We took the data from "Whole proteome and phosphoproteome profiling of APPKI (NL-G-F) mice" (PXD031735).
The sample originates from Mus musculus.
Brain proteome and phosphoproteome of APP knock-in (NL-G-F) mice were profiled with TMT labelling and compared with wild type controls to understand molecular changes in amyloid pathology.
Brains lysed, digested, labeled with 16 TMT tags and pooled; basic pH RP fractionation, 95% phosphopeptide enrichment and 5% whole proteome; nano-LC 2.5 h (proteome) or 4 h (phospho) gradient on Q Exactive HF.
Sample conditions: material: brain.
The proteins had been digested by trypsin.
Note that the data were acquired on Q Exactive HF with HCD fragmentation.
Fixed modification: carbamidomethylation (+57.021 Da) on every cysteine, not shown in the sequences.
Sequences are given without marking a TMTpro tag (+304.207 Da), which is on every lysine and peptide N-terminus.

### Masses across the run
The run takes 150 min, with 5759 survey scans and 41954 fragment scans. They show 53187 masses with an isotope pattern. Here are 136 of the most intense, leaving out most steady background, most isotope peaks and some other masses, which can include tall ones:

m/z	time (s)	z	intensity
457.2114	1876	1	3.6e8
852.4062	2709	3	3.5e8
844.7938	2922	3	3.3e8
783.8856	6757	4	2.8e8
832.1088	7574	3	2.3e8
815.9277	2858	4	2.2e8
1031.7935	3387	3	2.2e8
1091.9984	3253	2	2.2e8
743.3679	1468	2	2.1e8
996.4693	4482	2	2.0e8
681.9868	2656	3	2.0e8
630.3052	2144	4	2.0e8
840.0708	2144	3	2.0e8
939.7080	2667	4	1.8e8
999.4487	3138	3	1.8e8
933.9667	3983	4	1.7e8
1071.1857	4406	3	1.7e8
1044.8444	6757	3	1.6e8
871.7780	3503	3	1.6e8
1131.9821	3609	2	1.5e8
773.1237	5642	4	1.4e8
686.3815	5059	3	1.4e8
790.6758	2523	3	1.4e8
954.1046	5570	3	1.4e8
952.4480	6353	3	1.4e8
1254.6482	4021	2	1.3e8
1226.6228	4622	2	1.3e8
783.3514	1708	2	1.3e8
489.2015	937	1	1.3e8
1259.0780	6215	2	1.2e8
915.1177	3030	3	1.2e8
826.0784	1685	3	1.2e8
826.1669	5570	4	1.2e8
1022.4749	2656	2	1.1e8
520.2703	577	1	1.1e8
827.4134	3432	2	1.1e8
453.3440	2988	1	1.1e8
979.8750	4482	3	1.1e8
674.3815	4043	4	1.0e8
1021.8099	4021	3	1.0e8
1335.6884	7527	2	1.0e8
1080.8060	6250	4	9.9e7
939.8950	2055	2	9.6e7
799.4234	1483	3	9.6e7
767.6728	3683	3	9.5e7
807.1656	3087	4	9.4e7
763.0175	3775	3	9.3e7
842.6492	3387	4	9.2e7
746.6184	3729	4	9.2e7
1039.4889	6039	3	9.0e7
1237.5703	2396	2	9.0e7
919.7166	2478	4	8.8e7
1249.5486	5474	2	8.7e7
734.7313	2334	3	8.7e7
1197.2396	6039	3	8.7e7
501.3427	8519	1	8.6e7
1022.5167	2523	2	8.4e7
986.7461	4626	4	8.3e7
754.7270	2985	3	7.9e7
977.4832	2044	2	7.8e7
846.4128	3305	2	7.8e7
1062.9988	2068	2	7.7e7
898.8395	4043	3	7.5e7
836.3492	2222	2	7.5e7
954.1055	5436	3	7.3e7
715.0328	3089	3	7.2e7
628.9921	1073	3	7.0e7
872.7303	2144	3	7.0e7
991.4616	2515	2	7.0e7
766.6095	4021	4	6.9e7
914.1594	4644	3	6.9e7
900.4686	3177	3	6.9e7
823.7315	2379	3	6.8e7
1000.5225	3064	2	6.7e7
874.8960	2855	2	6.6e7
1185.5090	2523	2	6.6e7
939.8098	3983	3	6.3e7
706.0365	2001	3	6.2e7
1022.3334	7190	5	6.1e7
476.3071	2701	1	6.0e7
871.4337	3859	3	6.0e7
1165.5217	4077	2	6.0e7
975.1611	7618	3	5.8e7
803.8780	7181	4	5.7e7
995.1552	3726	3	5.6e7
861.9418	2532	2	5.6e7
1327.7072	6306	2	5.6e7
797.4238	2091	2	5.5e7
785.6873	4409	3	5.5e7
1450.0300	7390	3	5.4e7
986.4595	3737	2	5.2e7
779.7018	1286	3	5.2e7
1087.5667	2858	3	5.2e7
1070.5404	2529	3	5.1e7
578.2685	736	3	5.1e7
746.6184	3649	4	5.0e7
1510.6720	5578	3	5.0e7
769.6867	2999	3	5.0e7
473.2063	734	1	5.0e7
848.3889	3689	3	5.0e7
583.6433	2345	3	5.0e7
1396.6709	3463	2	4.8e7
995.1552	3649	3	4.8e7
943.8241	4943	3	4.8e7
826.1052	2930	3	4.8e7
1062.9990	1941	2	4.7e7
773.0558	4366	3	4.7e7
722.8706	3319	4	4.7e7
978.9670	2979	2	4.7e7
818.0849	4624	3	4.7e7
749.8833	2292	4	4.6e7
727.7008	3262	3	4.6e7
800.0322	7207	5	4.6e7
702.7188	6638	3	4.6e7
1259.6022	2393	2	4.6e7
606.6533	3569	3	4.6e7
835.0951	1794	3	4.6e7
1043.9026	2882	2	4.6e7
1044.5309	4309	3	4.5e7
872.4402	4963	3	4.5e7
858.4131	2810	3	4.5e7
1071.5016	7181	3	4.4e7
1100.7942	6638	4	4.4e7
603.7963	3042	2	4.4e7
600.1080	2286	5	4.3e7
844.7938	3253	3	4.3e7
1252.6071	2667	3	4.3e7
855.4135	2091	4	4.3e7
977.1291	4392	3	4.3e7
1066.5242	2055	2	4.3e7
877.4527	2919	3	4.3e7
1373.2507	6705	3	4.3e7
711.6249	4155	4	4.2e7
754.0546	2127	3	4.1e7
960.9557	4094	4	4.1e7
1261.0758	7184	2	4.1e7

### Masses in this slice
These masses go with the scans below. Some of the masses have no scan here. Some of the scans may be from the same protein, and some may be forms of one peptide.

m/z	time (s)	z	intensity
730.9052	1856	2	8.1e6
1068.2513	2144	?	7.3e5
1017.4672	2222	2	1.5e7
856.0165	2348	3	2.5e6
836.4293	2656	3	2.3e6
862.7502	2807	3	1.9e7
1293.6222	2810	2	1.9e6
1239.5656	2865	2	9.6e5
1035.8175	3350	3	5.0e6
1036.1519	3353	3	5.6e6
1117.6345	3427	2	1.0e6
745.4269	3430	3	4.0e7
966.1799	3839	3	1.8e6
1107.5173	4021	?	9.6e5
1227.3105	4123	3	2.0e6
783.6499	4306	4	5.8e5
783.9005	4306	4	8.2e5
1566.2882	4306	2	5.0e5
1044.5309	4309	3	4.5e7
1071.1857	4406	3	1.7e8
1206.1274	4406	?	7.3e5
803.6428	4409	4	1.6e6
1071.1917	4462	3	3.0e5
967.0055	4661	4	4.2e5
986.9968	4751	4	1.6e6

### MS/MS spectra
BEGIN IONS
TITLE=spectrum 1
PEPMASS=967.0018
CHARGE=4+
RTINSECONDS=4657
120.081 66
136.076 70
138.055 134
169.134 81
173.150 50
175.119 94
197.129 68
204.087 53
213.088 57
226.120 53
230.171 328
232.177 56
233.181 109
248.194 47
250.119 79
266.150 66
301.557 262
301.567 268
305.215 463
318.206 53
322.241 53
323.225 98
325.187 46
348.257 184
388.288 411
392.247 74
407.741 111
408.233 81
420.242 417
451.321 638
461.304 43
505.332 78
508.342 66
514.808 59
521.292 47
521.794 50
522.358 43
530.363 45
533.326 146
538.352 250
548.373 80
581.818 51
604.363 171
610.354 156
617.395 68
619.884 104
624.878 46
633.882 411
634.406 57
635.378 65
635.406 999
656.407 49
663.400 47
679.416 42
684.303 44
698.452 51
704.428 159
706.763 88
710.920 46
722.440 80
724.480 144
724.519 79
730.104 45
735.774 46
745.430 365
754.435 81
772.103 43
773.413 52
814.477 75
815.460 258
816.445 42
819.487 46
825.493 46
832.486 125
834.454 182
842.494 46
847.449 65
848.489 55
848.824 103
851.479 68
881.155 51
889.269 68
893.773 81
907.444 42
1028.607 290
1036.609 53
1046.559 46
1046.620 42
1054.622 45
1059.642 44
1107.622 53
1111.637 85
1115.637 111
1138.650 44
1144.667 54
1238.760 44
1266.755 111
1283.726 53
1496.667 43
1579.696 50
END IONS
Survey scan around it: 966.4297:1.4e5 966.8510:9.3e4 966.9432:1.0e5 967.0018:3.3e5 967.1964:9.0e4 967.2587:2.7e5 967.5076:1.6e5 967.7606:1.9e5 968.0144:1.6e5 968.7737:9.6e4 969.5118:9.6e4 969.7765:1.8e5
Best candidate: DIATEKPGS(ph)PVKST(ph)PASPVQS(ph)PSK
Probability correct: 0.60
Alternative assignments: DIATEKPGS(ph)PVKS(ph)TPASPVQS(ph)PSK (0.20); DIATEKPGS(ph)PVKST(ph)PAS(ph)PVQSPSK (0.10)
These differ only in where the modification sits.
Assigned peaks under the best match: int(PV-CO) = 169.134, int(PV) = 197.129, tag ion = 305.215, y(3)^2 = 318.206, int(PVQ) = 325.187, a(1) = 392.247, b(1) = 420.242, y(1) = 451.321, a(2) = 505.332, y(7)-H3PO4^2 = 514.808, int(KP) = 530.363, b(2) = 533.326, y(2) = 538.352, b(3) = 604.363, y(3)-H2O = 617.395, b(6)-H2O^2 = 624.878, b(6)^2 = 633.882, y(3) = 635.406, int(TEK) = 663.400, y(4)-H3PO4 = 704.428, b(8)^2 = 710.920, b(9)-H3PO4^2 = 745.430, b(5)-H2O = 816.445, y(5)-H3PO4 = 832.486, b(5) = 834.454, y(7)-H3PO4 = 1028.607, b(12)-H3PO4^2 = 1059.642, y(8)-H3PO4 = 1115.637, a(6) = 1238.760, b(6) = 1266.755, y(10)-H3PO4 = 1283.726

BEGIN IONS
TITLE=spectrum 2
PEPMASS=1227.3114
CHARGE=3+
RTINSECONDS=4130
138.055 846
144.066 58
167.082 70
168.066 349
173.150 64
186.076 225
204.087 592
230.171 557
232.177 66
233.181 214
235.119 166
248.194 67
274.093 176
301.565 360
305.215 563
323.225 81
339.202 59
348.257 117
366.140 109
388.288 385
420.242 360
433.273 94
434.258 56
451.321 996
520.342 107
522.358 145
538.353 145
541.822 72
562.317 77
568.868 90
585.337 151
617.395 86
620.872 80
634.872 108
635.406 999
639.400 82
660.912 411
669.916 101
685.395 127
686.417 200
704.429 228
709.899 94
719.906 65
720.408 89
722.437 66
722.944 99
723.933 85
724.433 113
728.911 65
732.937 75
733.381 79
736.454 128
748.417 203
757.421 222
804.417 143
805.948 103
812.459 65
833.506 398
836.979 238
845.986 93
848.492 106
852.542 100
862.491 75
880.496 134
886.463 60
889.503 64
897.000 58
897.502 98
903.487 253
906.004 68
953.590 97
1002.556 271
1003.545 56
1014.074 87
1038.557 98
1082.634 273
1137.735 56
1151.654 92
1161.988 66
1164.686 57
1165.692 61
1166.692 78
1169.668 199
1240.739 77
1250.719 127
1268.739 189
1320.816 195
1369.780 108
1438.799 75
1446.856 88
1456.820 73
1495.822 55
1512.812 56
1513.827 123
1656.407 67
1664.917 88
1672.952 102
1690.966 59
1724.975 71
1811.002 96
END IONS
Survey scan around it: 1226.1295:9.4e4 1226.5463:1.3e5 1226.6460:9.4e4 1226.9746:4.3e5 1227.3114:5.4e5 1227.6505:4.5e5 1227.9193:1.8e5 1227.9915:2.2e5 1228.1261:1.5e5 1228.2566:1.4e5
Best candidate: DKTESVTSGPLS(ph)PEGSPSKS(ph)PSK via the M+1 peak
Probability correct: 0.90
Assigned peaks: tag ion = 305.215, b(1) = 420.242, y(1) = 451.321, y(2)-H2O = 520.342, y(2) = 538.353, b(4)^2 = 541.822, y(5)-H3PO4^2 = 568.868, b(5)^2 = 585.337, y(3)-H2O = 617.395, b(6)^2 = 634.872, y(3) = 635.406, y(7)-H3PO4^2 = 660.912, b(7)^2 = 685.395, y(4)-H3PO4 = 704.429, y(7)^2 = 709.899, b(8)-H2O^2 = 719.906, b(8)-H2O^2 iso1 = 720.408, b(8)^2 = 728.911, y(9)-H3PO4^2 = 732.937, b(9)-H2O^2 = 748.417, b(9)^2 = 757.421, b(10)^2 = 805.948, y(11)-H3PO4^2 = 845.986, b(2) = 852.542, b(11)^2 = 862.491, y(11)-NH3^2 = 886.463, b(12)-H3PO4^2 = 897.000, b(12)-H3PO4^2 iso1 = 897.502, b(3) = 953.590, b(15)-H3PO4^2 = 1038.557, b(4) = 1082.634, b(5)-H2O = 1151.654, b(5) = 1169.668, a(6) = 1240.739, b(6)-H2O = 1250.719, b(6) = 1268.739, y(7)-H3PO4 = 1320.816, b(7) = 1369.780, b(8)-H2O = 1438.799, b(8) = 1456.820, b(9)-H2O = 1495.822, b(9) = 1513.827, y(11)-H3PO4 = 1690.966

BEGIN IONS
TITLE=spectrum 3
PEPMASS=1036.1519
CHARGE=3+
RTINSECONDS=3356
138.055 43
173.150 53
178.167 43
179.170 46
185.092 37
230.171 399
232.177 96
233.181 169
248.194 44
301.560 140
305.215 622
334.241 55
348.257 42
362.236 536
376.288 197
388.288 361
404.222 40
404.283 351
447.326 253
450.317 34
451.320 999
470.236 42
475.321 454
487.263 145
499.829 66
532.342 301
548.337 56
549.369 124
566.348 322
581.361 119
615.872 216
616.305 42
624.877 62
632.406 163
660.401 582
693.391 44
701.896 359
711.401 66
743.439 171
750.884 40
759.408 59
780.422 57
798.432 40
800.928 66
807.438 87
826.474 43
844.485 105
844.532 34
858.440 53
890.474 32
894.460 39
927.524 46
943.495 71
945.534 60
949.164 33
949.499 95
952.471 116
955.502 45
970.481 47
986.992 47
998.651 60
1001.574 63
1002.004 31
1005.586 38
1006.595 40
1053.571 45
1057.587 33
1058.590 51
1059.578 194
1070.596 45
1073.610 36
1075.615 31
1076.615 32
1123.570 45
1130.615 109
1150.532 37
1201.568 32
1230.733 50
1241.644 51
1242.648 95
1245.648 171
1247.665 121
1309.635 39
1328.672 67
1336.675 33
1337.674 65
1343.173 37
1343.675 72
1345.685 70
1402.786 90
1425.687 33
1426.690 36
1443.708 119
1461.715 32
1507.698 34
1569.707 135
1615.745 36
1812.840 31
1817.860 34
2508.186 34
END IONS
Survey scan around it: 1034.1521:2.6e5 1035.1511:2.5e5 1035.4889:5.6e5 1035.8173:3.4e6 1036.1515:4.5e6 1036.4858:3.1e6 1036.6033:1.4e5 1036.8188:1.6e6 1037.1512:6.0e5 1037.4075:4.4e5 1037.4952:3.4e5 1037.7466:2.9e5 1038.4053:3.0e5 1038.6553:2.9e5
Best candidate: GLGQM(ox)TTNADT(ph)DGDS(ph)YKDK via the M+1 peak
Probability correct: 0.85
Alternative assignments: GLGQM(ox)T(ph)TNADTDGDS(ph)YKDK via the M+1 peak (0.05); GLGQM(ox)TT(ph)NADTDGDS(ph)YKDK via the M+1 peak (0.05)
These differ only in where the modification sits.
Assigned peaks under the best match: tag ion = 305.215, a(1) = 334.241, b(1) = 362.236, a(2) = 447.326, y(1) = 451.320, b(2) = 475.321, y(3)^2 = 499.829, b(3) = 532.342, y(2)-H2O = 548.337, y(2) = 566.348, y(4)^2 = 581.361, y(5)-H3PO4^2 = 615.872, a(4) = 632.406, b(4) = 660.401, y(7)-H3PO4^2 = 701.896, int(YKD) = 711.401, b(5)-CH4SO = 743.439, y(7)^2 = 750.884, y(8)-H3PO4^2 = 759.408, b(5) = 807.438, b(6)-CH4SO = 844.485, b(6)-H2O = 890.474, b(7)-CH4SO = 945.534, y(3) = 998.651, b(8)-CH4SO = 1059.578, b(8) = 1123.570, b(9)-CH4SO = 1130.615, y(5)-H3PO4 = 1230.733, b(10)-CH4SO = 1245.648, b(10) = 1309.635, y(7)-H3PO4 = 1402.786, b(12)-H3PO4 = 1507.698

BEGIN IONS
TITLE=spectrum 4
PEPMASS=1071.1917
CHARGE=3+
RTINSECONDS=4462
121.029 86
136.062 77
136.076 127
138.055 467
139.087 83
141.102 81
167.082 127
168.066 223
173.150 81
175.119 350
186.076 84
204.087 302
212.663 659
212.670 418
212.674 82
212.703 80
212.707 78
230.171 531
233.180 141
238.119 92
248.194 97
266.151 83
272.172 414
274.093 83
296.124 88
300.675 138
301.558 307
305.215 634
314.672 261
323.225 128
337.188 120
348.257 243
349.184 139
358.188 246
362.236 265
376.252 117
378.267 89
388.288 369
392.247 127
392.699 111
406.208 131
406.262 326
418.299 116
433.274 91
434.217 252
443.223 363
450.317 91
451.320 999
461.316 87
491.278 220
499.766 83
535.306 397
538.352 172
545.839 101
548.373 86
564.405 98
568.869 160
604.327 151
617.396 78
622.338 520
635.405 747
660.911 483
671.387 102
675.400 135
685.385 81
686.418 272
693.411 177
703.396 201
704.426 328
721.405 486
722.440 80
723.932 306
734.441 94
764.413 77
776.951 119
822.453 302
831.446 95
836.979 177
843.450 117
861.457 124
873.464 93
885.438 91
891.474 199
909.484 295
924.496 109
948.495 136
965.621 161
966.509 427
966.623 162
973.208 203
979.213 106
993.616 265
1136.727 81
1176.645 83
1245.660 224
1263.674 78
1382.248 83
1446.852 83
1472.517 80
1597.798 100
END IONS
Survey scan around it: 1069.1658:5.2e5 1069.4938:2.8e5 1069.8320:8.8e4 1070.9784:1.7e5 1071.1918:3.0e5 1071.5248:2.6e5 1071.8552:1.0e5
Best candidate: TESVTSGPLS(ph)PEGS(ph)PSKS(ph)PSK
Probability correct: 0.85
Alternative assignments: TESVTSGPLSPEGS(ph)PS(ph)KS(ph)PSK (0.10)
These differ only in where the modification sits.
Assigned peaks under the best match: tag ion = 305.215, a(1) = 378.267, y(4)-H2O^2 = 392.699, b(1) = 406.262, y(1) = 451.320, b(2) = 535.306, y(2) = 538.352, y(5)-H3PO4^2 = 568.869, b(3)-H2O = 604.327, y(3)-H2O = 617.396, b(3) = 622.338, y(3) = 635.405, y(7)-H3PO4^2 = 660.911, a(4) = 693.411, b(4)-H2O = 703.396, y(4)-H3PO4 = 704.426, b(4) = 721.405, b(5) = 822.453, b(6)-H2O = 891.474, b(6) = 909.484, b(7)-H2O = 948.495, b(7) = 966.509, y(5)-H3PO4 = 1136.727, b(9) = 1176.645, b(10)-H3PO4 = 1245.660

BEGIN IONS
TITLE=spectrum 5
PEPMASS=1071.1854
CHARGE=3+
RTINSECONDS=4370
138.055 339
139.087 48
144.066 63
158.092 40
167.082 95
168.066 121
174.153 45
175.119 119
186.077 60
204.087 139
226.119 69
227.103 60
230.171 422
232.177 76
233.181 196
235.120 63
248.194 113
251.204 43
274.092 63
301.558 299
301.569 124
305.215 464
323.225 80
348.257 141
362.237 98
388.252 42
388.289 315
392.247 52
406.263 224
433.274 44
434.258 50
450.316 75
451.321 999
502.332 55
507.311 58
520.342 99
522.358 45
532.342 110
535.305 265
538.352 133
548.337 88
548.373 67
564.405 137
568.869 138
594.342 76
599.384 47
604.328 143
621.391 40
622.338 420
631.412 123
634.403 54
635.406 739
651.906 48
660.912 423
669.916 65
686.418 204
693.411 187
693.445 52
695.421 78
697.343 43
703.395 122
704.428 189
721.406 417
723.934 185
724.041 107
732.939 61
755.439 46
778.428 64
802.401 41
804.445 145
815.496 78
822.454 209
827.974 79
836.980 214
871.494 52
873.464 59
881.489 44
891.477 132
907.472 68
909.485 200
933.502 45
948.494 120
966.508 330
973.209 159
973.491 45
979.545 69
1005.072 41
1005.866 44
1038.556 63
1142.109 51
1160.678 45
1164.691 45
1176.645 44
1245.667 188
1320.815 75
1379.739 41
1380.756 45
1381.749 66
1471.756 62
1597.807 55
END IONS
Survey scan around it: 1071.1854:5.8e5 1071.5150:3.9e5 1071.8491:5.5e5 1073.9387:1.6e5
Same precursor as scan 4, but 2 min earlier. Recurring here: scan 4's b(4), b(5), b(6), b(7), b(9), y(1), y(2) and y(3).
Best candidate: TESVTSGPLS(ph)PEGS(ph)PSKS(ph)PSK
Probability correct: 0.95
Assigned peaks: int(PE) = 227.103, tag ion = 305.215, b(1) = 406.263, y(1) = 451.321, a(2) = 507.311, y(2)-H2O = 520.342, b(2) = 535.305, y(2) = 538.352, y(5)-H3PO4^2 = 568.869, a(3) = 594.342, b(3)-H2O = 604.328, b(3) = 622.338, y(3) = 635.406, y(7)-H3PO4^2 = 660.912, a(4) = 693.411, b(4)-H2O = 703.395, y(4)-H3PO4 = 704.428, b(4) = 721.406, y(4) = 802.401, b(5)-H2O = 804.445, b(5) = 822.454, a(6) = 881.489, b(6)-H2O = 891.477, b(6) = 909.485, b(7)-H2O = 948.494, b(7) = 966.508, b(9) = 1176.645, b(10)-H3PO4 = 1245.667, y(7)-H3PO4 = 1320.815, b(12)-H3PO4 = 1471.756

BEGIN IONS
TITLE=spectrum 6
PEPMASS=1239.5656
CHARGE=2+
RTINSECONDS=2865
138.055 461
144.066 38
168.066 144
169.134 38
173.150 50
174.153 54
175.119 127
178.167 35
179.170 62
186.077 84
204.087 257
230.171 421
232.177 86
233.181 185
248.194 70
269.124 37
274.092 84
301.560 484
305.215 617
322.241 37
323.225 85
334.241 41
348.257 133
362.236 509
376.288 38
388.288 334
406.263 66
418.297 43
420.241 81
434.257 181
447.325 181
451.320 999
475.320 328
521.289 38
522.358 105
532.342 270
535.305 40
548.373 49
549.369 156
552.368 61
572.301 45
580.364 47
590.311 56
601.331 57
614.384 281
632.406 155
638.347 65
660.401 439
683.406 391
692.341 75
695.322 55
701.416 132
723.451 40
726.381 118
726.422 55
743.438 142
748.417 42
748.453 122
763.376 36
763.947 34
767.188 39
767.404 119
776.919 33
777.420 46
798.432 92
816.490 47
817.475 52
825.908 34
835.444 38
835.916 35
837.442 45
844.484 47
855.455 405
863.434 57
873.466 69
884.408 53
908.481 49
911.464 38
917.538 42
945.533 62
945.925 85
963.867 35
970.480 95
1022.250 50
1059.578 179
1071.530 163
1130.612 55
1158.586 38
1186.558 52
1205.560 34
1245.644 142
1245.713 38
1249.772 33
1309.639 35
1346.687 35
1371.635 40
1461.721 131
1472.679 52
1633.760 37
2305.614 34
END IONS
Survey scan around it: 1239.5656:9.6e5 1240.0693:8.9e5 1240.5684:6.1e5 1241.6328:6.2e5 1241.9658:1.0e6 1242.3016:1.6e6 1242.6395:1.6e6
Best candidate: GLGQM(ox)TTNADTDGDS(ph)YK
Probability correct: 0.85
Alternative assignments: other (0.15)
Assigned peaks: tag ion = 305.215, a(1) = 334.241, b(1) = 362.236, a(2) = 447.325, y(1) = 451.320, b(2) = 475.320, b(3) = 532.342, y(2) = 614.384, a(4) = 632.406, b(4) = 660.401, y(3)-H3PO4 = 683.406, b(5)-CH4SO = 743.438, y(3)-H2O = 763.376, y(4)-H3PO4 = 798.432, b(6)-CH4SO = 844.484, y(5)-H3PO4 = 855.455, b(6) = 908.481, b(7)-CH4SO = 945.533, y(6)-H3PO4 = 970.480, b(8)-CH4SO = 1059.578, y(7)-H3PO4 = 1071.530, b(9)-CH4SO = 1130.612, y(8)-H3PO4 = 1186.558, b(10)-CH4SO = 1245.644, b(10) = 1309.639, b(11)-CH4SO = 1346.687, y(10)-H3PO4 = 1371.635, b(12)-CH4SO = 1461.721, y(11)-H3PO4 = 1472.679, b(14)-CH4SO = 1633.760

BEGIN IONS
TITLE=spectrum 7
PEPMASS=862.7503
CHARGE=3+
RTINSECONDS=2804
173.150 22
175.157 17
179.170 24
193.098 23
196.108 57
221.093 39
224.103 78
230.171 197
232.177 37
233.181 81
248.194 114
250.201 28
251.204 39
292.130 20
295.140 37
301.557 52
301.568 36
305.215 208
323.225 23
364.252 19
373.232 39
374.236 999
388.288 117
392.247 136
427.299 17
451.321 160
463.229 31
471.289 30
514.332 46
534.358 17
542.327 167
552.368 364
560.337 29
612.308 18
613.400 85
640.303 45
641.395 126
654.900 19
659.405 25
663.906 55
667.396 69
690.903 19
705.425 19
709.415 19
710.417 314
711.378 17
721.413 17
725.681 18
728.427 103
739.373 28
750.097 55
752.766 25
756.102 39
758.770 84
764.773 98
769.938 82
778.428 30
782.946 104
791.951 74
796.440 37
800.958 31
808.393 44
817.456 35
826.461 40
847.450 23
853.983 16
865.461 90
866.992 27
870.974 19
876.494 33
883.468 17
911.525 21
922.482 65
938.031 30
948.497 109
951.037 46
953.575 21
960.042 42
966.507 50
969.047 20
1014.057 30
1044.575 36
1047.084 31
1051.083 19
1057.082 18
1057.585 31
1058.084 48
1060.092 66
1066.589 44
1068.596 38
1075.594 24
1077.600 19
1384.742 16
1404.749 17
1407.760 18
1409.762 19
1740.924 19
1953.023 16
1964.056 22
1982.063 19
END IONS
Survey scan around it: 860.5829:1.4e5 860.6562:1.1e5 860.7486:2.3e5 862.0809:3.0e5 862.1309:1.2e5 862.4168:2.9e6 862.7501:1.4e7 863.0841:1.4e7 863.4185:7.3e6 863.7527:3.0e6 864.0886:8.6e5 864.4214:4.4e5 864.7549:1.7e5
Best candidate: S(ph)PAVS(ph)PSKT(ph)SEDTK
Probability correct: 0.40
Alternative assignments: S(ph)PAVS(ph)PSKTS(ph)EDTK (0.30); S(ph)PAVS(ph)PS(ph)KTSEDTK (0.20)
These differ only in where the modification sits.
Assigned peaks under the best match: tag ion = 305.215, y(1) = 451.321, b(2)-H3PO4 = 471.289, y(2)-H2O = 534.358, b(3)-H3PO4 = 542.327, y(2) = 552.368, a(3) = 612.308, b(3) = 640.303, b(4)-H3PO4 = 641.395, y(3) = 667.396, a(4) = 711.378, b(4) = 739.373, y(4)-H2O = 778.428, y(9)-H3PO4^2 = 791.951, y(4) = 796.440, b(5)-H3PO4 = 808.393, y(5)-H2O = 865.461, y(5) = 883.468, y(6)-H3PO4 = 966.507

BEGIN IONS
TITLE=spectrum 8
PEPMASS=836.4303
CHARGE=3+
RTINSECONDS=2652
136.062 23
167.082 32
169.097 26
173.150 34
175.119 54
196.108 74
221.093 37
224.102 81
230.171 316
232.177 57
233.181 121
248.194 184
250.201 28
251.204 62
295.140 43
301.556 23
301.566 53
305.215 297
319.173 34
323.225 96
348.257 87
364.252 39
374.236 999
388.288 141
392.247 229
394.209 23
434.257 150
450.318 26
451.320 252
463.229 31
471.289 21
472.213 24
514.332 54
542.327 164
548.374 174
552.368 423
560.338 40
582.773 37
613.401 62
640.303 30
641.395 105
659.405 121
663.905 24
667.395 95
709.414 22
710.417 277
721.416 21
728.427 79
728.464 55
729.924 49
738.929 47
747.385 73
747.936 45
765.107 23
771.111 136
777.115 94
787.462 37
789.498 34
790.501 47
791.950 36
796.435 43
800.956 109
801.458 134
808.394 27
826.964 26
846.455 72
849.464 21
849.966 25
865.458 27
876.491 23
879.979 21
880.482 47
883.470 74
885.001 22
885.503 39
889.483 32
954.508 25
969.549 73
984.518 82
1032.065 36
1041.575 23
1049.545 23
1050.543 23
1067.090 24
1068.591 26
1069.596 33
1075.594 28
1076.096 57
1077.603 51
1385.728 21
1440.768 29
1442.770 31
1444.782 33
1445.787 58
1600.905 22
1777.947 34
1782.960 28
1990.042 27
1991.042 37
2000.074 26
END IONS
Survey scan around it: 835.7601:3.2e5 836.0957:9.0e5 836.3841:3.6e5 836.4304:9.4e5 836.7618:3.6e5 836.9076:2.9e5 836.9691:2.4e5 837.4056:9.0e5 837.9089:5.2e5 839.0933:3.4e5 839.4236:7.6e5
Best candidate: S(ph)PAVS(ph)PSKTSEDTK via the M+1 peak
Probability correct: 0.90
Alternative assignments: S(ph)PAVSPS(ph)KTSEDTK via the M+1 peak (0.10)
These differ only in where the modification sits.
Assigned peaks under the best match: tag ion = 305.215, y(1) = 451.320, b(2)-H3PO4 = 471.289, b(1) = 472.213, b(3)-H3PO4 = 542.327, y(2) = 552.368, b(3) = 640.303, b(4)-H3PO4 = 641.395, y(3) = 667.395, y(9)-H2O^2 = 791.950, y(4) = 796.435, y(9)^2 = 800.956, y(9)^2 iso1 = 801.458, b(5)-H3PO4 = 808.394, y(5)-H2O = 865.458, y(5) = 883.470, y(11)-H3PO4^2 = 885.001, y(11)-H3PO4^2 iso1 = 885.503, y(6) = 984.518, y(9) = 1600.905

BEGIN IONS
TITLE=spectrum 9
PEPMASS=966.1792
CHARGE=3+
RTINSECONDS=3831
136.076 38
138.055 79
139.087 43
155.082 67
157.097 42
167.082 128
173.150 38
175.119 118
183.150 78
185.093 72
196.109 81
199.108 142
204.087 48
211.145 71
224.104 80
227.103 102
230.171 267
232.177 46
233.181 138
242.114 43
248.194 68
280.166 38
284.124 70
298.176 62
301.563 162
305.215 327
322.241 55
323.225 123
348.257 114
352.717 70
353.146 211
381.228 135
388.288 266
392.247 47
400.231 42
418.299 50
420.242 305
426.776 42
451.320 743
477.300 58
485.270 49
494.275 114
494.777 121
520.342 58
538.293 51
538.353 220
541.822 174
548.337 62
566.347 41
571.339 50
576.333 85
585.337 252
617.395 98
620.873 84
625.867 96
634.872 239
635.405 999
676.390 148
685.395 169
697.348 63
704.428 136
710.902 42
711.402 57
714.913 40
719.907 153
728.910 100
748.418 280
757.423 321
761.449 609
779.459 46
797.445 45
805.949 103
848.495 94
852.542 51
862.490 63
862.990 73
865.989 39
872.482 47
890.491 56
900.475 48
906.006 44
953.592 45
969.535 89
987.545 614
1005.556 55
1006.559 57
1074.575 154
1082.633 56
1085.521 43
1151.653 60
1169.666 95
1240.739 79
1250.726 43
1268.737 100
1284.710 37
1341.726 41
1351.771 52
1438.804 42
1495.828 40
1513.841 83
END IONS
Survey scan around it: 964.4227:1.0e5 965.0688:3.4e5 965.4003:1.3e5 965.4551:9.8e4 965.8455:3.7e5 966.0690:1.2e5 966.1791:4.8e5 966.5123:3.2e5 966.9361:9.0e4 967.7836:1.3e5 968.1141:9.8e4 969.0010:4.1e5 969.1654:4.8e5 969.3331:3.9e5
Best candidate: DKTESVTSGPLSPEGS(ph)PSK via the M+1 peak
Probability correct: 0.99
Assigned peaks: int(GP) = 155.082, int(SP-CO) = 157.097, int(SP-H2O) = 167.082, int(PL-CO) = 183.150, int(SP) = 185.093, int(PE-CO) = 199.108, int(PL) = 211.145, int(SGP-H2O) = 224.104, int(PE) = 227.103, int(SGP) = 242.114, int(PLS-H2O) = 280.166, int(PEG) = 284.124, int(PLS) = 298.176, tag ion = 305.215, y(4)-H3PO4^2 = 352.717, y(5)-H3PO4^2 = 381.228, a(1) = 392.247, b(1) = 420.242, b(2)^2 = 426.776, y(1) = 451.320, b(3)^2 = 477.300, y(7)-H3PO4^2 = 494.275, y(7)-H3PO4^2 iso1 = 494.777, y(2)-H2O = 520.342, y(2) = 538.353, b(4)^2 = 541.822, b(5)-H2O^2 = 576.333, b(5)^2 = 585.337, y(3)-H2O = 617.395, b(6)-H2O^2 = 625.867, b(6)^2 = 634.872, y(3) = 635.405, b(7)-H2O^2 = 676.390, b(7)^2 = 685.395, y(4)-H3PO4 = 704.428, b(8)-H2O^2 = 719.907, b(8)^2 = 728.910, b(9)-H2O^2 = 748.418, b(9)^2 = 757.423, y(5)-H3PO4 = 761.449, b(10)^2 = 805.949, b(2) = 852.542, b(11)^2 = 862.490, b(11)^2 iso1 = 862.990, y(6)-H3PO4 = 890.491, b(12)^2 = 906.006, b(3) = 953.592, y(7)-H3PO4 = 987.545, y(8)-H3PO4 = 1074.575, b(4) = 1082.633, y(7) = 1085.521, b(5)-H2O = 1151.653, b(5) = 1169.666, a(6) = 1240.739, b(6)-H2O = 1250.726, b(6) = 1268.737, y(10)-H3PO4 = 1284.710, y(11)-H3PO4 = 1341.726, b(7)-H2O = 1351.771, b(8)-H2O = 1438.804, b(9)-H2O = 1495.828, b(9) = 1513.841

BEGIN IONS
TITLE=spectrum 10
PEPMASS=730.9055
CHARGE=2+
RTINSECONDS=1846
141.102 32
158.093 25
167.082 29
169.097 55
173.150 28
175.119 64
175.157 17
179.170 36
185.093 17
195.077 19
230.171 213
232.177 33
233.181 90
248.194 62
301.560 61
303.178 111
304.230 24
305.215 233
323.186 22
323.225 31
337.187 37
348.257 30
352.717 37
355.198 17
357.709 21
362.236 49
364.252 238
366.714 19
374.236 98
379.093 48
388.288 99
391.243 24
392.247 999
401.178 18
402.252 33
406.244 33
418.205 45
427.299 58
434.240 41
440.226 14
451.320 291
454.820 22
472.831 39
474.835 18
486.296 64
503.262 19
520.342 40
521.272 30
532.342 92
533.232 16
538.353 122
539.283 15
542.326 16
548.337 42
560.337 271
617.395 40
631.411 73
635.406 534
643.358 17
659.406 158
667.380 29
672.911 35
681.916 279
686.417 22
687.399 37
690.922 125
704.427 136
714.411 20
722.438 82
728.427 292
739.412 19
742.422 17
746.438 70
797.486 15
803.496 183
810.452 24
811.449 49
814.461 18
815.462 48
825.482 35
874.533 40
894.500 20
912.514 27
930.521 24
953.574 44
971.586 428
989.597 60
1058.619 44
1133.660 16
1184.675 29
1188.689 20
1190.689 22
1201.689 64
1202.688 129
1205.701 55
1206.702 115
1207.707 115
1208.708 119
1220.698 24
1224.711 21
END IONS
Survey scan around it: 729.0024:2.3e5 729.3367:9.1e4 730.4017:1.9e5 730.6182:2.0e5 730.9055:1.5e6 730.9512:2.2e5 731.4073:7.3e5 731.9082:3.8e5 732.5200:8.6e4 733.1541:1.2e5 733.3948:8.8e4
Best candidate: SPAVS(ph)PSK
Probability correct: 0.99
Assigned peaks: int(PA-CO) = 141.102, int(PS-H2O) = 167.082, int(PA) = 169.097, int(PS) = 185.093, tag ion = 305.215, y(4)-H3PO4^2 = 352.717, a(1) = 364.252, b(1) = 392.247, y(5)-H3PO4^2 = 402.252, y(1) = 451.320, y(7)-H3PO4^2 = 486.296, y(2)-H2O = 520.342, a(3) = 532.342, y(2) = 538.353, b(3)-H2O = 542.326, b(3) = 560.337, y(3)-H2O = 617.395, a(4) = 631.411, y(3) = 635.406, b(4) = 659.406, prec-H3PO4^2 = 681.916, y(4)-H3PO4 = 704.427, b(5)-H3PO4 = 728.427, y(5)-H3PO4 = 803.496, b(6)-H3PO4 = 825.482, y(6)-H3PO4 = 874.533, b(7)-H3PO4 = 912.514, y(7)-H3PO4 = 971.586

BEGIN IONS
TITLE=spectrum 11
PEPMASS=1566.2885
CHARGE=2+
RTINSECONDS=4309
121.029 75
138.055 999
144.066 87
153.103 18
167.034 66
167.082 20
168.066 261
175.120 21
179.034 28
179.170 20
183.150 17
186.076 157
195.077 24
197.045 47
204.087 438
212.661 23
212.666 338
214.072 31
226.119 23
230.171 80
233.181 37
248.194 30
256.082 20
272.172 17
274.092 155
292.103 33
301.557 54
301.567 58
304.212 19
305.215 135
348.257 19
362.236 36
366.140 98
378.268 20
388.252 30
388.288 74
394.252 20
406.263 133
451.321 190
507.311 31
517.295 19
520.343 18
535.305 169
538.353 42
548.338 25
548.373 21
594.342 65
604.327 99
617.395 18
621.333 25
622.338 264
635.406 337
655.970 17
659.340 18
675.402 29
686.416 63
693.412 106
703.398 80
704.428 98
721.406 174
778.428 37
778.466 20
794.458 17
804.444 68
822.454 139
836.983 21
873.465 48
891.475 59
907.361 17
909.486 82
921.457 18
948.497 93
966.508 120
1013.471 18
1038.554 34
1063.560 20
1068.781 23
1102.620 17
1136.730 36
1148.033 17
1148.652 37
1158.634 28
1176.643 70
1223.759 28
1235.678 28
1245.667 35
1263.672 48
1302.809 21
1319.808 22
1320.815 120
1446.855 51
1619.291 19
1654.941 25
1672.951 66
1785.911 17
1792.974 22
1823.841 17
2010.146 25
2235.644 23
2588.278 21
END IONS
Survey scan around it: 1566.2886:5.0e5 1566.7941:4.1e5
Relative to scan 5, this peptide measures about 79.97 Da lighter. Recurring here: that scan's b(4), b(5), b(6), b(7), b(9), y(1), y(2) and y(3).
Best candidate: TESVTSGPLSPEGS(ph)PSKS(ph)PSK
Probability correct: 0.90
Alternative assignments: TESVTSGPLS(ph)PEGSPSKS(ph)PSK (0.05)
These differ only in where the modification sits.
Assigned peaks under the best match: tag ion = 305.215, a(1) = 378.268, b(1) = 406.263, y(1) = 451.321, a(2) = 507.311, b(2)-H2O = 517.295, y(2)-H2O = 520.343, b(2) = 535.305, y(2) = 538.353, a(3) = 594.342, b(3)-H2O = 604.327, y(3)-H2O = 617.395, b(3) = 622.338, y(3) = 635.406, a(4) = 693.412, b(4)-H2O = 703.398, y(4)-H3PO4 = 704.428, b(4) = 721.406, a(5) = 794.458, b(5)-H2O = 804.444, b(5) = 822.454, b(6)-H2O = 891.475, b(6) = 909.486, b(7)-H2O = 948.497, b(7) = 966.508, b(8) = 1063.560, y(5)-H3PO4 = 1136.730, a(9) = 1148.652, b(9)-H2O = 1158.634, b(9) = 1176.643, y(6)-H3PO4 = 1223.759, a(10) = 1235.678, b(10)-H2O = 1245.667, b(10) = 1263.672, y(7)-H3PO4 = 1320.815

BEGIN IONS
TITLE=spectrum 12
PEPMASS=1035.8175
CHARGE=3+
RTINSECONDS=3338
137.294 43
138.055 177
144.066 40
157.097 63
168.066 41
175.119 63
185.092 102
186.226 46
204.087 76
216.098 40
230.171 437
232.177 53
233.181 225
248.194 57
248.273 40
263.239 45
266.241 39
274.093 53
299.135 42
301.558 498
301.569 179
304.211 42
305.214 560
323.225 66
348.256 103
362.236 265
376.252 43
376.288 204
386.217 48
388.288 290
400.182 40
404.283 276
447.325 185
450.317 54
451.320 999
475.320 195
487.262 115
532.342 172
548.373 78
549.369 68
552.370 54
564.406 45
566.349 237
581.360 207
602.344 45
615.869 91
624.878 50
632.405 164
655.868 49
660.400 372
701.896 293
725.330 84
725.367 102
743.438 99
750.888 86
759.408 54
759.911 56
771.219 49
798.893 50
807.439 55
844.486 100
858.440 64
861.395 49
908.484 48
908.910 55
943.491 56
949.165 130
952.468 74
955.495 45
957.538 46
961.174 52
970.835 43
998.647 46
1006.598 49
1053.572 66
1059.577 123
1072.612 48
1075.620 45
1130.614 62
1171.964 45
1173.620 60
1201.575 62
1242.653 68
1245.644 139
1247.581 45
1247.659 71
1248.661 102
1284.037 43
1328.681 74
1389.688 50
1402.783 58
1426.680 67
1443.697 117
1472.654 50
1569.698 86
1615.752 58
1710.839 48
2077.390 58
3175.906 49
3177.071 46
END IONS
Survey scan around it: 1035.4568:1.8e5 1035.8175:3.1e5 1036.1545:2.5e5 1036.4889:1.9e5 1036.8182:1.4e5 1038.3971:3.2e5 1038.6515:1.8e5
Compared with scan 6, the neutral mass is about 627.31 Da heavier. The peaks in common include scan 6's b(1), b(2), b(3), b(4), b(6) and y(1).
Best candidate: GLGQM(ox)TT(ph)NADTDGDS(ph)YKDK
Probability correct: 0.65
Alternative assignments: GLGQM(ox)TTNADT(ph)DGDS(ph)YKDK (0.30)
These differ only in where the modification sits.
Assigned peaks under the best match: tag ion = 305.214, b(1) = 362.236, a(2) = 447.325, y(1) = 451.320, b(2) = 475.320, b(3) = 532.342, y(2) = 566.349, y(4)^2 = 581.360, y(5)-H3PO4^2 = 615.869, a(4) = 632.405, b(4) = 660.400, y(7)-H3PO4^2 = 701.896, b(5)-CH4SO = 743.438, y(7)^2 = 750.888, y(8)-H3PO4^2 = 759.408, y(8)-H3PO4^2 iso1 = 759.911, b(5) = 807.439, b(6)-CH4SO = 844.486, b(6) = 908.484, y(3) = 998.647, y(7)-H3PO4 = 1402.783, b(11)-H2O = 1472.654

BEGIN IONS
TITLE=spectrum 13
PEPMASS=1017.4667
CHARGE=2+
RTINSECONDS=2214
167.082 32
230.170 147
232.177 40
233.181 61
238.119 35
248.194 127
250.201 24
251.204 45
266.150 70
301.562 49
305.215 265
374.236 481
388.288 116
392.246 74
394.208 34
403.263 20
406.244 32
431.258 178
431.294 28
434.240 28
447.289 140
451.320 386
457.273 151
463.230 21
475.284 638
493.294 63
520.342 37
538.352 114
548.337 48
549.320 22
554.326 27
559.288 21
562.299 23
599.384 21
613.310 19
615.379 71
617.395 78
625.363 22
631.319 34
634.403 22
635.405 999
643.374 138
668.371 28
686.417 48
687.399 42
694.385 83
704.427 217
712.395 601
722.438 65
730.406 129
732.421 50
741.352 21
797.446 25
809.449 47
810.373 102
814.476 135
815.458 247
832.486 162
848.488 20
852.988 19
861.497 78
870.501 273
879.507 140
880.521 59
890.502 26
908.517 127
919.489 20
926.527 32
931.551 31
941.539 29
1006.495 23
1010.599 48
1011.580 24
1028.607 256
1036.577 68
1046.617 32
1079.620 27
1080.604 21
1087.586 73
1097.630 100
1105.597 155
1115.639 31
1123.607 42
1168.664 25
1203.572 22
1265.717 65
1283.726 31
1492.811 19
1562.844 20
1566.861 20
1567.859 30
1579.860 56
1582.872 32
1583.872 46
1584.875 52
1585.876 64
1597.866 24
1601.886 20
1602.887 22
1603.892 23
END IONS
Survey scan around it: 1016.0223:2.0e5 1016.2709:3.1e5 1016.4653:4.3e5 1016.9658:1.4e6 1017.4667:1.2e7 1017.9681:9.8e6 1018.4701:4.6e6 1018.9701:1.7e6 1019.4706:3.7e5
Best candidate: ST(ph)PAS(ph)PVQS(ph)PSK
Probability correct: 0.65
Alternative assignments: S(ph)TPAS(ph)PVQS(ph)PSK (0.05); other (0.30)
These differ only in where the modification sits.
Assigned peaks under the best match: tag ion = 305.215, b(1) = 392.246, y(1) = 451.320, b(2)-H3PO4 = 475.284, y(2)-H2O = 520.342, y(2) = 538.352, y(3)-H2O = 617.395, y(3) = 635.405, b(4)-H3PO4 = 643.374, y(4)-H3PO4 = 704.427, b(4) = 741.352, b(5)-H3PO4 = 810.373, y(5)-H3PO4 = 832.486, y(6)-H3PO4 = 931.551, b(7)-H3PO4 = 1006.495, y(7)-H3PO4 = 1028.607

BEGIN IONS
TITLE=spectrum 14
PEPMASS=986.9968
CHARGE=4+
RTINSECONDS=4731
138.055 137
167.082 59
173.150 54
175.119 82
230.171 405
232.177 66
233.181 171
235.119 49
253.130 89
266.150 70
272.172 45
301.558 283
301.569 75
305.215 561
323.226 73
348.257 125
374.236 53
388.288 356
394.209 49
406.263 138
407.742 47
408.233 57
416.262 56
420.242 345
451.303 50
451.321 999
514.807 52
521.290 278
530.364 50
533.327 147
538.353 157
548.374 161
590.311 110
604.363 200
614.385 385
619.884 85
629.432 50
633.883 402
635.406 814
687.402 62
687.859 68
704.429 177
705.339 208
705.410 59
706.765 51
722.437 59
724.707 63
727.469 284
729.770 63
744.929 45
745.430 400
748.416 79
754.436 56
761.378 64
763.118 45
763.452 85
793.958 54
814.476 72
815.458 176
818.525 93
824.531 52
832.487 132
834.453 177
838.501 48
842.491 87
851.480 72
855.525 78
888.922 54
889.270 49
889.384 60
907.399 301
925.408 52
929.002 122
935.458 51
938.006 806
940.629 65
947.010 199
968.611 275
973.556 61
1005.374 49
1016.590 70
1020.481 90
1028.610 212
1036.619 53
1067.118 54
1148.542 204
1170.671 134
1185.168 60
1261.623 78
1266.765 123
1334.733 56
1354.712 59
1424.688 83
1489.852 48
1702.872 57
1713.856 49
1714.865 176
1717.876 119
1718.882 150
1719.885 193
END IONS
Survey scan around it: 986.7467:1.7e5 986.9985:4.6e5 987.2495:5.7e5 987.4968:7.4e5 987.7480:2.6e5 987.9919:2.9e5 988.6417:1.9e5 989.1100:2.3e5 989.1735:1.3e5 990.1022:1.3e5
Best candidate: DIATEKPGS(ph)PVKST(ph)PAS(ph)PVQS(ph)PSK
Probability correct: 0.60
Alternative assignments: DIATEKPGS(ph)PVKS(ph)TPAS(ph)PVQS(ph)PSK (0.25); DIATEKPGS(ph)PVKS(ph)T(ph)PASPVQS(ph)PSK (0.10)
These differ only in where the modification sits.
Assigned peaks under the best match: tag ion = 305.215, b(1) = 420.242, y(1) = 451.321, y(7)-H3PO4^2 = 514.807, b(2) = 533.327, y(2) = 538.353, b(3) = 604.363, int(PVK) = 629.432, b(6)^2 = 633.883, y(3) = 635.406, b(4)-H2O = 687.402, y(4)-H3PO4 = 704.429, b(4) = 705.410, b(9)-H3PO4^2 = 745.430, b(10)-H3PO4^2 = 793.958, y(5)-H3PO4 = 832.487, b(5) = 834.453, y(7)-H3PO4 = 1028.610, b(6) = 1266.765, b(9)-H3PO4 = 1489.852

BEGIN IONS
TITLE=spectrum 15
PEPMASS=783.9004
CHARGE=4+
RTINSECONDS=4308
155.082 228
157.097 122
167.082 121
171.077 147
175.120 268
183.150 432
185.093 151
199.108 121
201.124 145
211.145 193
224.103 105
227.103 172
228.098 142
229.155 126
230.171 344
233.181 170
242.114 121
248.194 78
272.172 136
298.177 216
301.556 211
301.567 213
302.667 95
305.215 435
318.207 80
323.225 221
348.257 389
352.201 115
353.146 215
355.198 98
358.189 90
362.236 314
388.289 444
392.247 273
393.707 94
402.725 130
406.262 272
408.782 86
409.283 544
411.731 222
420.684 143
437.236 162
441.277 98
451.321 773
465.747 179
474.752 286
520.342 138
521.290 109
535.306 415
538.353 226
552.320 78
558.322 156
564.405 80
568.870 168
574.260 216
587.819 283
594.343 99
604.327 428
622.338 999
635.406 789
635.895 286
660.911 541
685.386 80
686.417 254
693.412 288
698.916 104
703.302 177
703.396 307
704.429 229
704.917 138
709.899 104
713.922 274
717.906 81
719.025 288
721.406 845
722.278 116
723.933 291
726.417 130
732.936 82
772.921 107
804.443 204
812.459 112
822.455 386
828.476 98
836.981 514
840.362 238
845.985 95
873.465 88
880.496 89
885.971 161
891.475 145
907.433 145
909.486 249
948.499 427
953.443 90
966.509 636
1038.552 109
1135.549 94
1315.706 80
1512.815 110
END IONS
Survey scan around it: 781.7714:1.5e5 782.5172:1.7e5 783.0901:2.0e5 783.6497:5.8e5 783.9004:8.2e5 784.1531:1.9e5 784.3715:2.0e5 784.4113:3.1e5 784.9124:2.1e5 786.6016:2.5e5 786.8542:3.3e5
Best candidate: TESVTSGPLSPEGS(ph)PSKS(ph)PSK via the M+1 peak
Probability correct: 0.60
Alternative assignments: TESVTSGPLS(ph)PEGSPSKS(ph)PSK via the M+1 peak (0.35)
These differ only in where the modification sits.
Assigned peaks under the best match: int(SGP-H2O) = 224.103, int(SGP) = 242.114, int(PLS) = 298.177, tag ion = 305.215, y(3)^2 = 318.207, int(SGPL) = 355.198, b(1) = 406.262, y(1) = 451.321, y(2)-H2O = 520.342, b(2) = 535.306, y(2) = 538.353, y(5)-H3PO4^2 = 568.870, a(3) = 594.343, b(3)-H2O = 604.327, b(3) = 622.338, y(3) = 635.406, y(7)-H3PO4^2 = 660.911, a(4) = 693.412, b(4)-H2O = 703.396, y(4)-H3PO4 = 704.429, y(7)^2 = 709.899, b(4) = 721.406, y(9)-H3PO4^2 = 772.921, b(5)-H2O = 804.443, b(5) = 822.455, y(11)-H3PO4^2 = 885.971, b(6)-H2O = 891.475, b(6) = 909.486, b(7)-H2O = 948.499, b(7) = 966.509

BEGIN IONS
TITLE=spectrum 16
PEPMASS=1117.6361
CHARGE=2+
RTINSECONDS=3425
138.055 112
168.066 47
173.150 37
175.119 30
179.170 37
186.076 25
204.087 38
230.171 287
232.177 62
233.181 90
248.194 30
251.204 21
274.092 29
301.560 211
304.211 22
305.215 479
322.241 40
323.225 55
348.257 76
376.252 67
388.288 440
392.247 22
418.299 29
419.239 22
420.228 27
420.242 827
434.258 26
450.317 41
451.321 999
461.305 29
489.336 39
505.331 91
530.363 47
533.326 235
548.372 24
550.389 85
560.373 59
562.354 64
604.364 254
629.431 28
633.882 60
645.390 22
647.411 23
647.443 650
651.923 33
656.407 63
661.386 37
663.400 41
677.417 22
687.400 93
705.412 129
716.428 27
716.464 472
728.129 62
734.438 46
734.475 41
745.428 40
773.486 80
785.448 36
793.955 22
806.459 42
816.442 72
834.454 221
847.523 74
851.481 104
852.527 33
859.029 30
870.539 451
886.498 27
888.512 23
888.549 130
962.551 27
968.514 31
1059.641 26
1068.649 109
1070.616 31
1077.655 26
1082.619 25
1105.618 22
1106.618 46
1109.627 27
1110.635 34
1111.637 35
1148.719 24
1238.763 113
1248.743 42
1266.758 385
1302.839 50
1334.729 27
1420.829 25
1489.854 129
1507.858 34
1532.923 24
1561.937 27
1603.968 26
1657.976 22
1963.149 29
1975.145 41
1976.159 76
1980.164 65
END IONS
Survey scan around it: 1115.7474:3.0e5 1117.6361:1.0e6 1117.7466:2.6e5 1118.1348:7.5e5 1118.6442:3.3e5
Best candidate: DIATEKPGS(ph)PVK
Probability correct: 0.99
Assigned peaks: tag ion = 305.215, a(1) = 392.247, b(1) = 420.242, y(1) = 451.321, a(2) = 505.331, int(KP) = 530.363, b(2) = 533.326, y(2) = 550.389, int(EK) = 562.354, b(3) = 604.364, y(3)-H2O = 629.431, b(6)^2 = 633.882, int(TEK-H2O) = 645.390, y(3) = 647.443, y(7)-H3PO4^2 = 651.923, int(TEK) = 663.400, a(4) = 677.417, b(4)-H2O = 687.400, b(4) = 705.412, int(EKPG) = 716.428, y(4)-H3PO4 = 716.464, int(ATEK) = 734.438, b(9)-H3PO4^2 = 745.428, y(5)-H3PO4 = 773.486, b(10)-H3PO4^2 = 793.955, a(5) = 806.459, b(5)-H2O = 816.442, b(5) = 834.454, y(10)^2 = 851.481, y(11)-H3PO4^2 = 859.029, y(6)-H3PO4 = 870.539, y(6) = 968.514, prec-H3PO4^2 = 1068.649, a(6) = 1238.763, b(6)-H2O = 1248.743, b(6) = 1266.758, y(7)-H3PO4 = 1302.839, b(8) = 1420.829, b(9)-H3PO4 = 1489.854, y(9)-H3PO4 = 1532.923, y(10)-H3PO4 = 1603.968

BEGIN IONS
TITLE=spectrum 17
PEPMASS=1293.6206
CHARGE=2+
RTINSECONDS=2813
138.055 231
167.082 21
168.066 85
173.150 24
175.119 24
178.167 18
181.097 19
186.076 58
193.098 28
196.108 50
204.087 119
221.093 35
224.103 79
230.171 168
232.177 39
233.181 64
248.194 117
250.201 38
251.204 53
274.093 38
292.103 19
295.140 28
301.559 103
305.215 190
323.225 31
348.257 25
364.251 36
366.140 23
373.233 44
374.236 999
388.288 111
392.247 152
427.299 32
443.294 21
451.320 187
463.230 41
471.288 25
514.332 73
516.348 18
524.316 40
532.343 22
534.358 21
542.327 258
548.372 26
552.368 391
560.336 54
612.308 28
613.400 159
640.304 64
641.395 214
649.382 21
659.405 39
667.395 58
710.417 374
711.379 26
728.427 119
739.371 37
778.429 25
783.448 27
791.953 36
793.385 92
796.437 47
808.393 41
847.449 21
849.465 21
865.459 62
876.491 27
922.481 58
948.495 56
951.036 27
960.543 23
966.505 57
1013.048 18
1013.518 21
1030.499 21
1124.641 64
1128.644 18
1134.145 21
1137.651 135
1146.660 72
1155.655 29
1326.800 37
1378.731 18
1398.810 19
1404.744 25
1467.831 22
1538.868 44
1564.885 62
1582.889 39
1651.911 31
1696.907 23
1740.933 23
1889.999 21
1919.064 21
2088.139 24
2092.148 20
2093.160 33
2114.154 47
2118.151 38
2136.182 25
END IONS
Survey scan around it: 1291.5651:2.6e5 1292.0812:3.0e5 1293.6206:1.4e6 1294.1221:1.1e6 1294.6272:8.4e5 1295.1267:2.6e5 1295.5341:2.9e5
Best candidate: S(ph)PAVS(ph)PSKTS(ph)EDTK
Probability correct: 0.90
Alternative assignments: S(ph)PAVS(ph)PSKT(ph)SEDTK (0.05)
These differ only in where the modification sits.
Assigned peaks under the best match: tag ion = 305.215, y(1) = 451.320, b(2)-H3PO4 = 471.288, y(2)-H2O = 534.358, b(3)-H3PO4 = 542.327, y(2) = 552.368, a(3) = 612.308, b(3) = 640.304, b(4)-H3PO4 = 641.395, y(3)-H2O = 649.382, y(3) = 667.395, a(4) = 711.379, b(4) = 739.371, y(4)-H2O = 778.429, y(9)-H3PO4^2 = 791.953, y(4) = 796.437, b(5)-H3PO4 = 808.393, y(5)-H3PO4 = 865.459, y(6)-H3PO4 = 966.505, y(7)-H3PO4 = 1398.810, y(9)-H3PO4 = 1582.889

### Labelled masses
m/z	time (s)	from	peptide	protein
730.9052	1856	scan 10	SPAVS(ph)PSK	Add2
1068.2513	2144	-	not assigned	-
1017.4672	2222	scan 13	ST(ph)PAS(ph)PVQS(ph)PSK (uncertain)	Add2, if the peptide is right
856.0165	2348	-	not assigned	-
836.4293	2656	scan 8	S(ph)PAVS(ph)PSKTSEDTK via the M+1 peak (site uncertain)	Add2
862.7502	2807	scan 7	S(ph)PAVS(ph)PSKT(ph)SEDTK (site uncertain)	Add2
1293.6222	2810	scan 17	S(ph)PAVS(ph)PSKTS(ph)EDTK (site uncertain)	Add2
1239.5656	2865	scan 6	GLGQM(ox)TTNADTDGDS(ph)YK	Add2
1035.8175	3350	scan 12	GLGQM(ox)TT(ph)NADTDGDS(ph)YKDK (site uncertain)	Add2
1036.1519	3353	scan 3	GLGQM(ox)TTNADT(ph)DGDS(ph)YKDK via the M+1 peak (site uncertain)	Add2
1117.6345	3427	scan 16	DIATEKPGS(ph)PVK	Add2
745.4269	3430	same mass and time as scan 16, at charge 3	DIATEKPGS(ph)PVK	Add2
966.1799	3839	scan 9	DKTESVTSGPLSPEGS(ph)PSK via the M+1 peak	Add2
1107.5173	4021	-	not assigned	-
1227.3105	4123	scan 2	DKTESVTSGPLS(ph)PEGSPSKS(ph)PSK via the M+1 peak	Add2
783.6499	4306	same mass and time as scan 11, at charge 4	TESVTSGPLSPEGS(ph)PSKS(ph)PSK (site uncertain)	Add2
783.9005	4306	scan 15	TESVTSGPLSPEGS(ph)PSKS(ph)PSK via the M+1 peak (site uncertain)	Add2
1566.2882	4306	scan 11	TESVTSGPLSPEGS(ph)PSKS(ph)PSK (site uncertain)	Add2
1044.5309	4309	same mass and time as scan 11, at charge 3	TESVTSGPLSPEGS(ph)PSKS(ph)PSK (site uncertain)	Add2
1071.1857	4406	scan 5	TESVTSGPLS(ph)PEGS(ph)PSKS(ph)PSK	Add2
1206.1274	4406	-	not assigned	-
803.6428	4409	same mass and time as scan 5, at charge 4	TESVTSGPLS(ph)PEGS(ph)PSKS(ph)PSK	Add2
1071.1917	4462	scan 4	TESVTSGPLS(ph)PEGS(ph)PSKS(ph)PSK (site uncertain)	Add2
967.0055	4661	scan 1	DIATEKPGS(ph)PVKST(ph)PASPVQS(ph)PSK (site uncertain)	Add2
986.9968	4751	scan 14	DIATEKPGS(ph)PVKST(ph)PAS(ph)PVQS(ph)PSK (site uncertain)	Add2

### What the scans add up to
- Scans 1, 2, 3, 4, 5, 6, 7, 8, 9, 10, 11, 12, 14, 15, 16 and 17: 9 peptides of Beta-adducin (Add2, Q9QYB8). These scans cover residues 586-609, 614-627 and 664-703 of its 725 residues. Scan 13 may belong here too.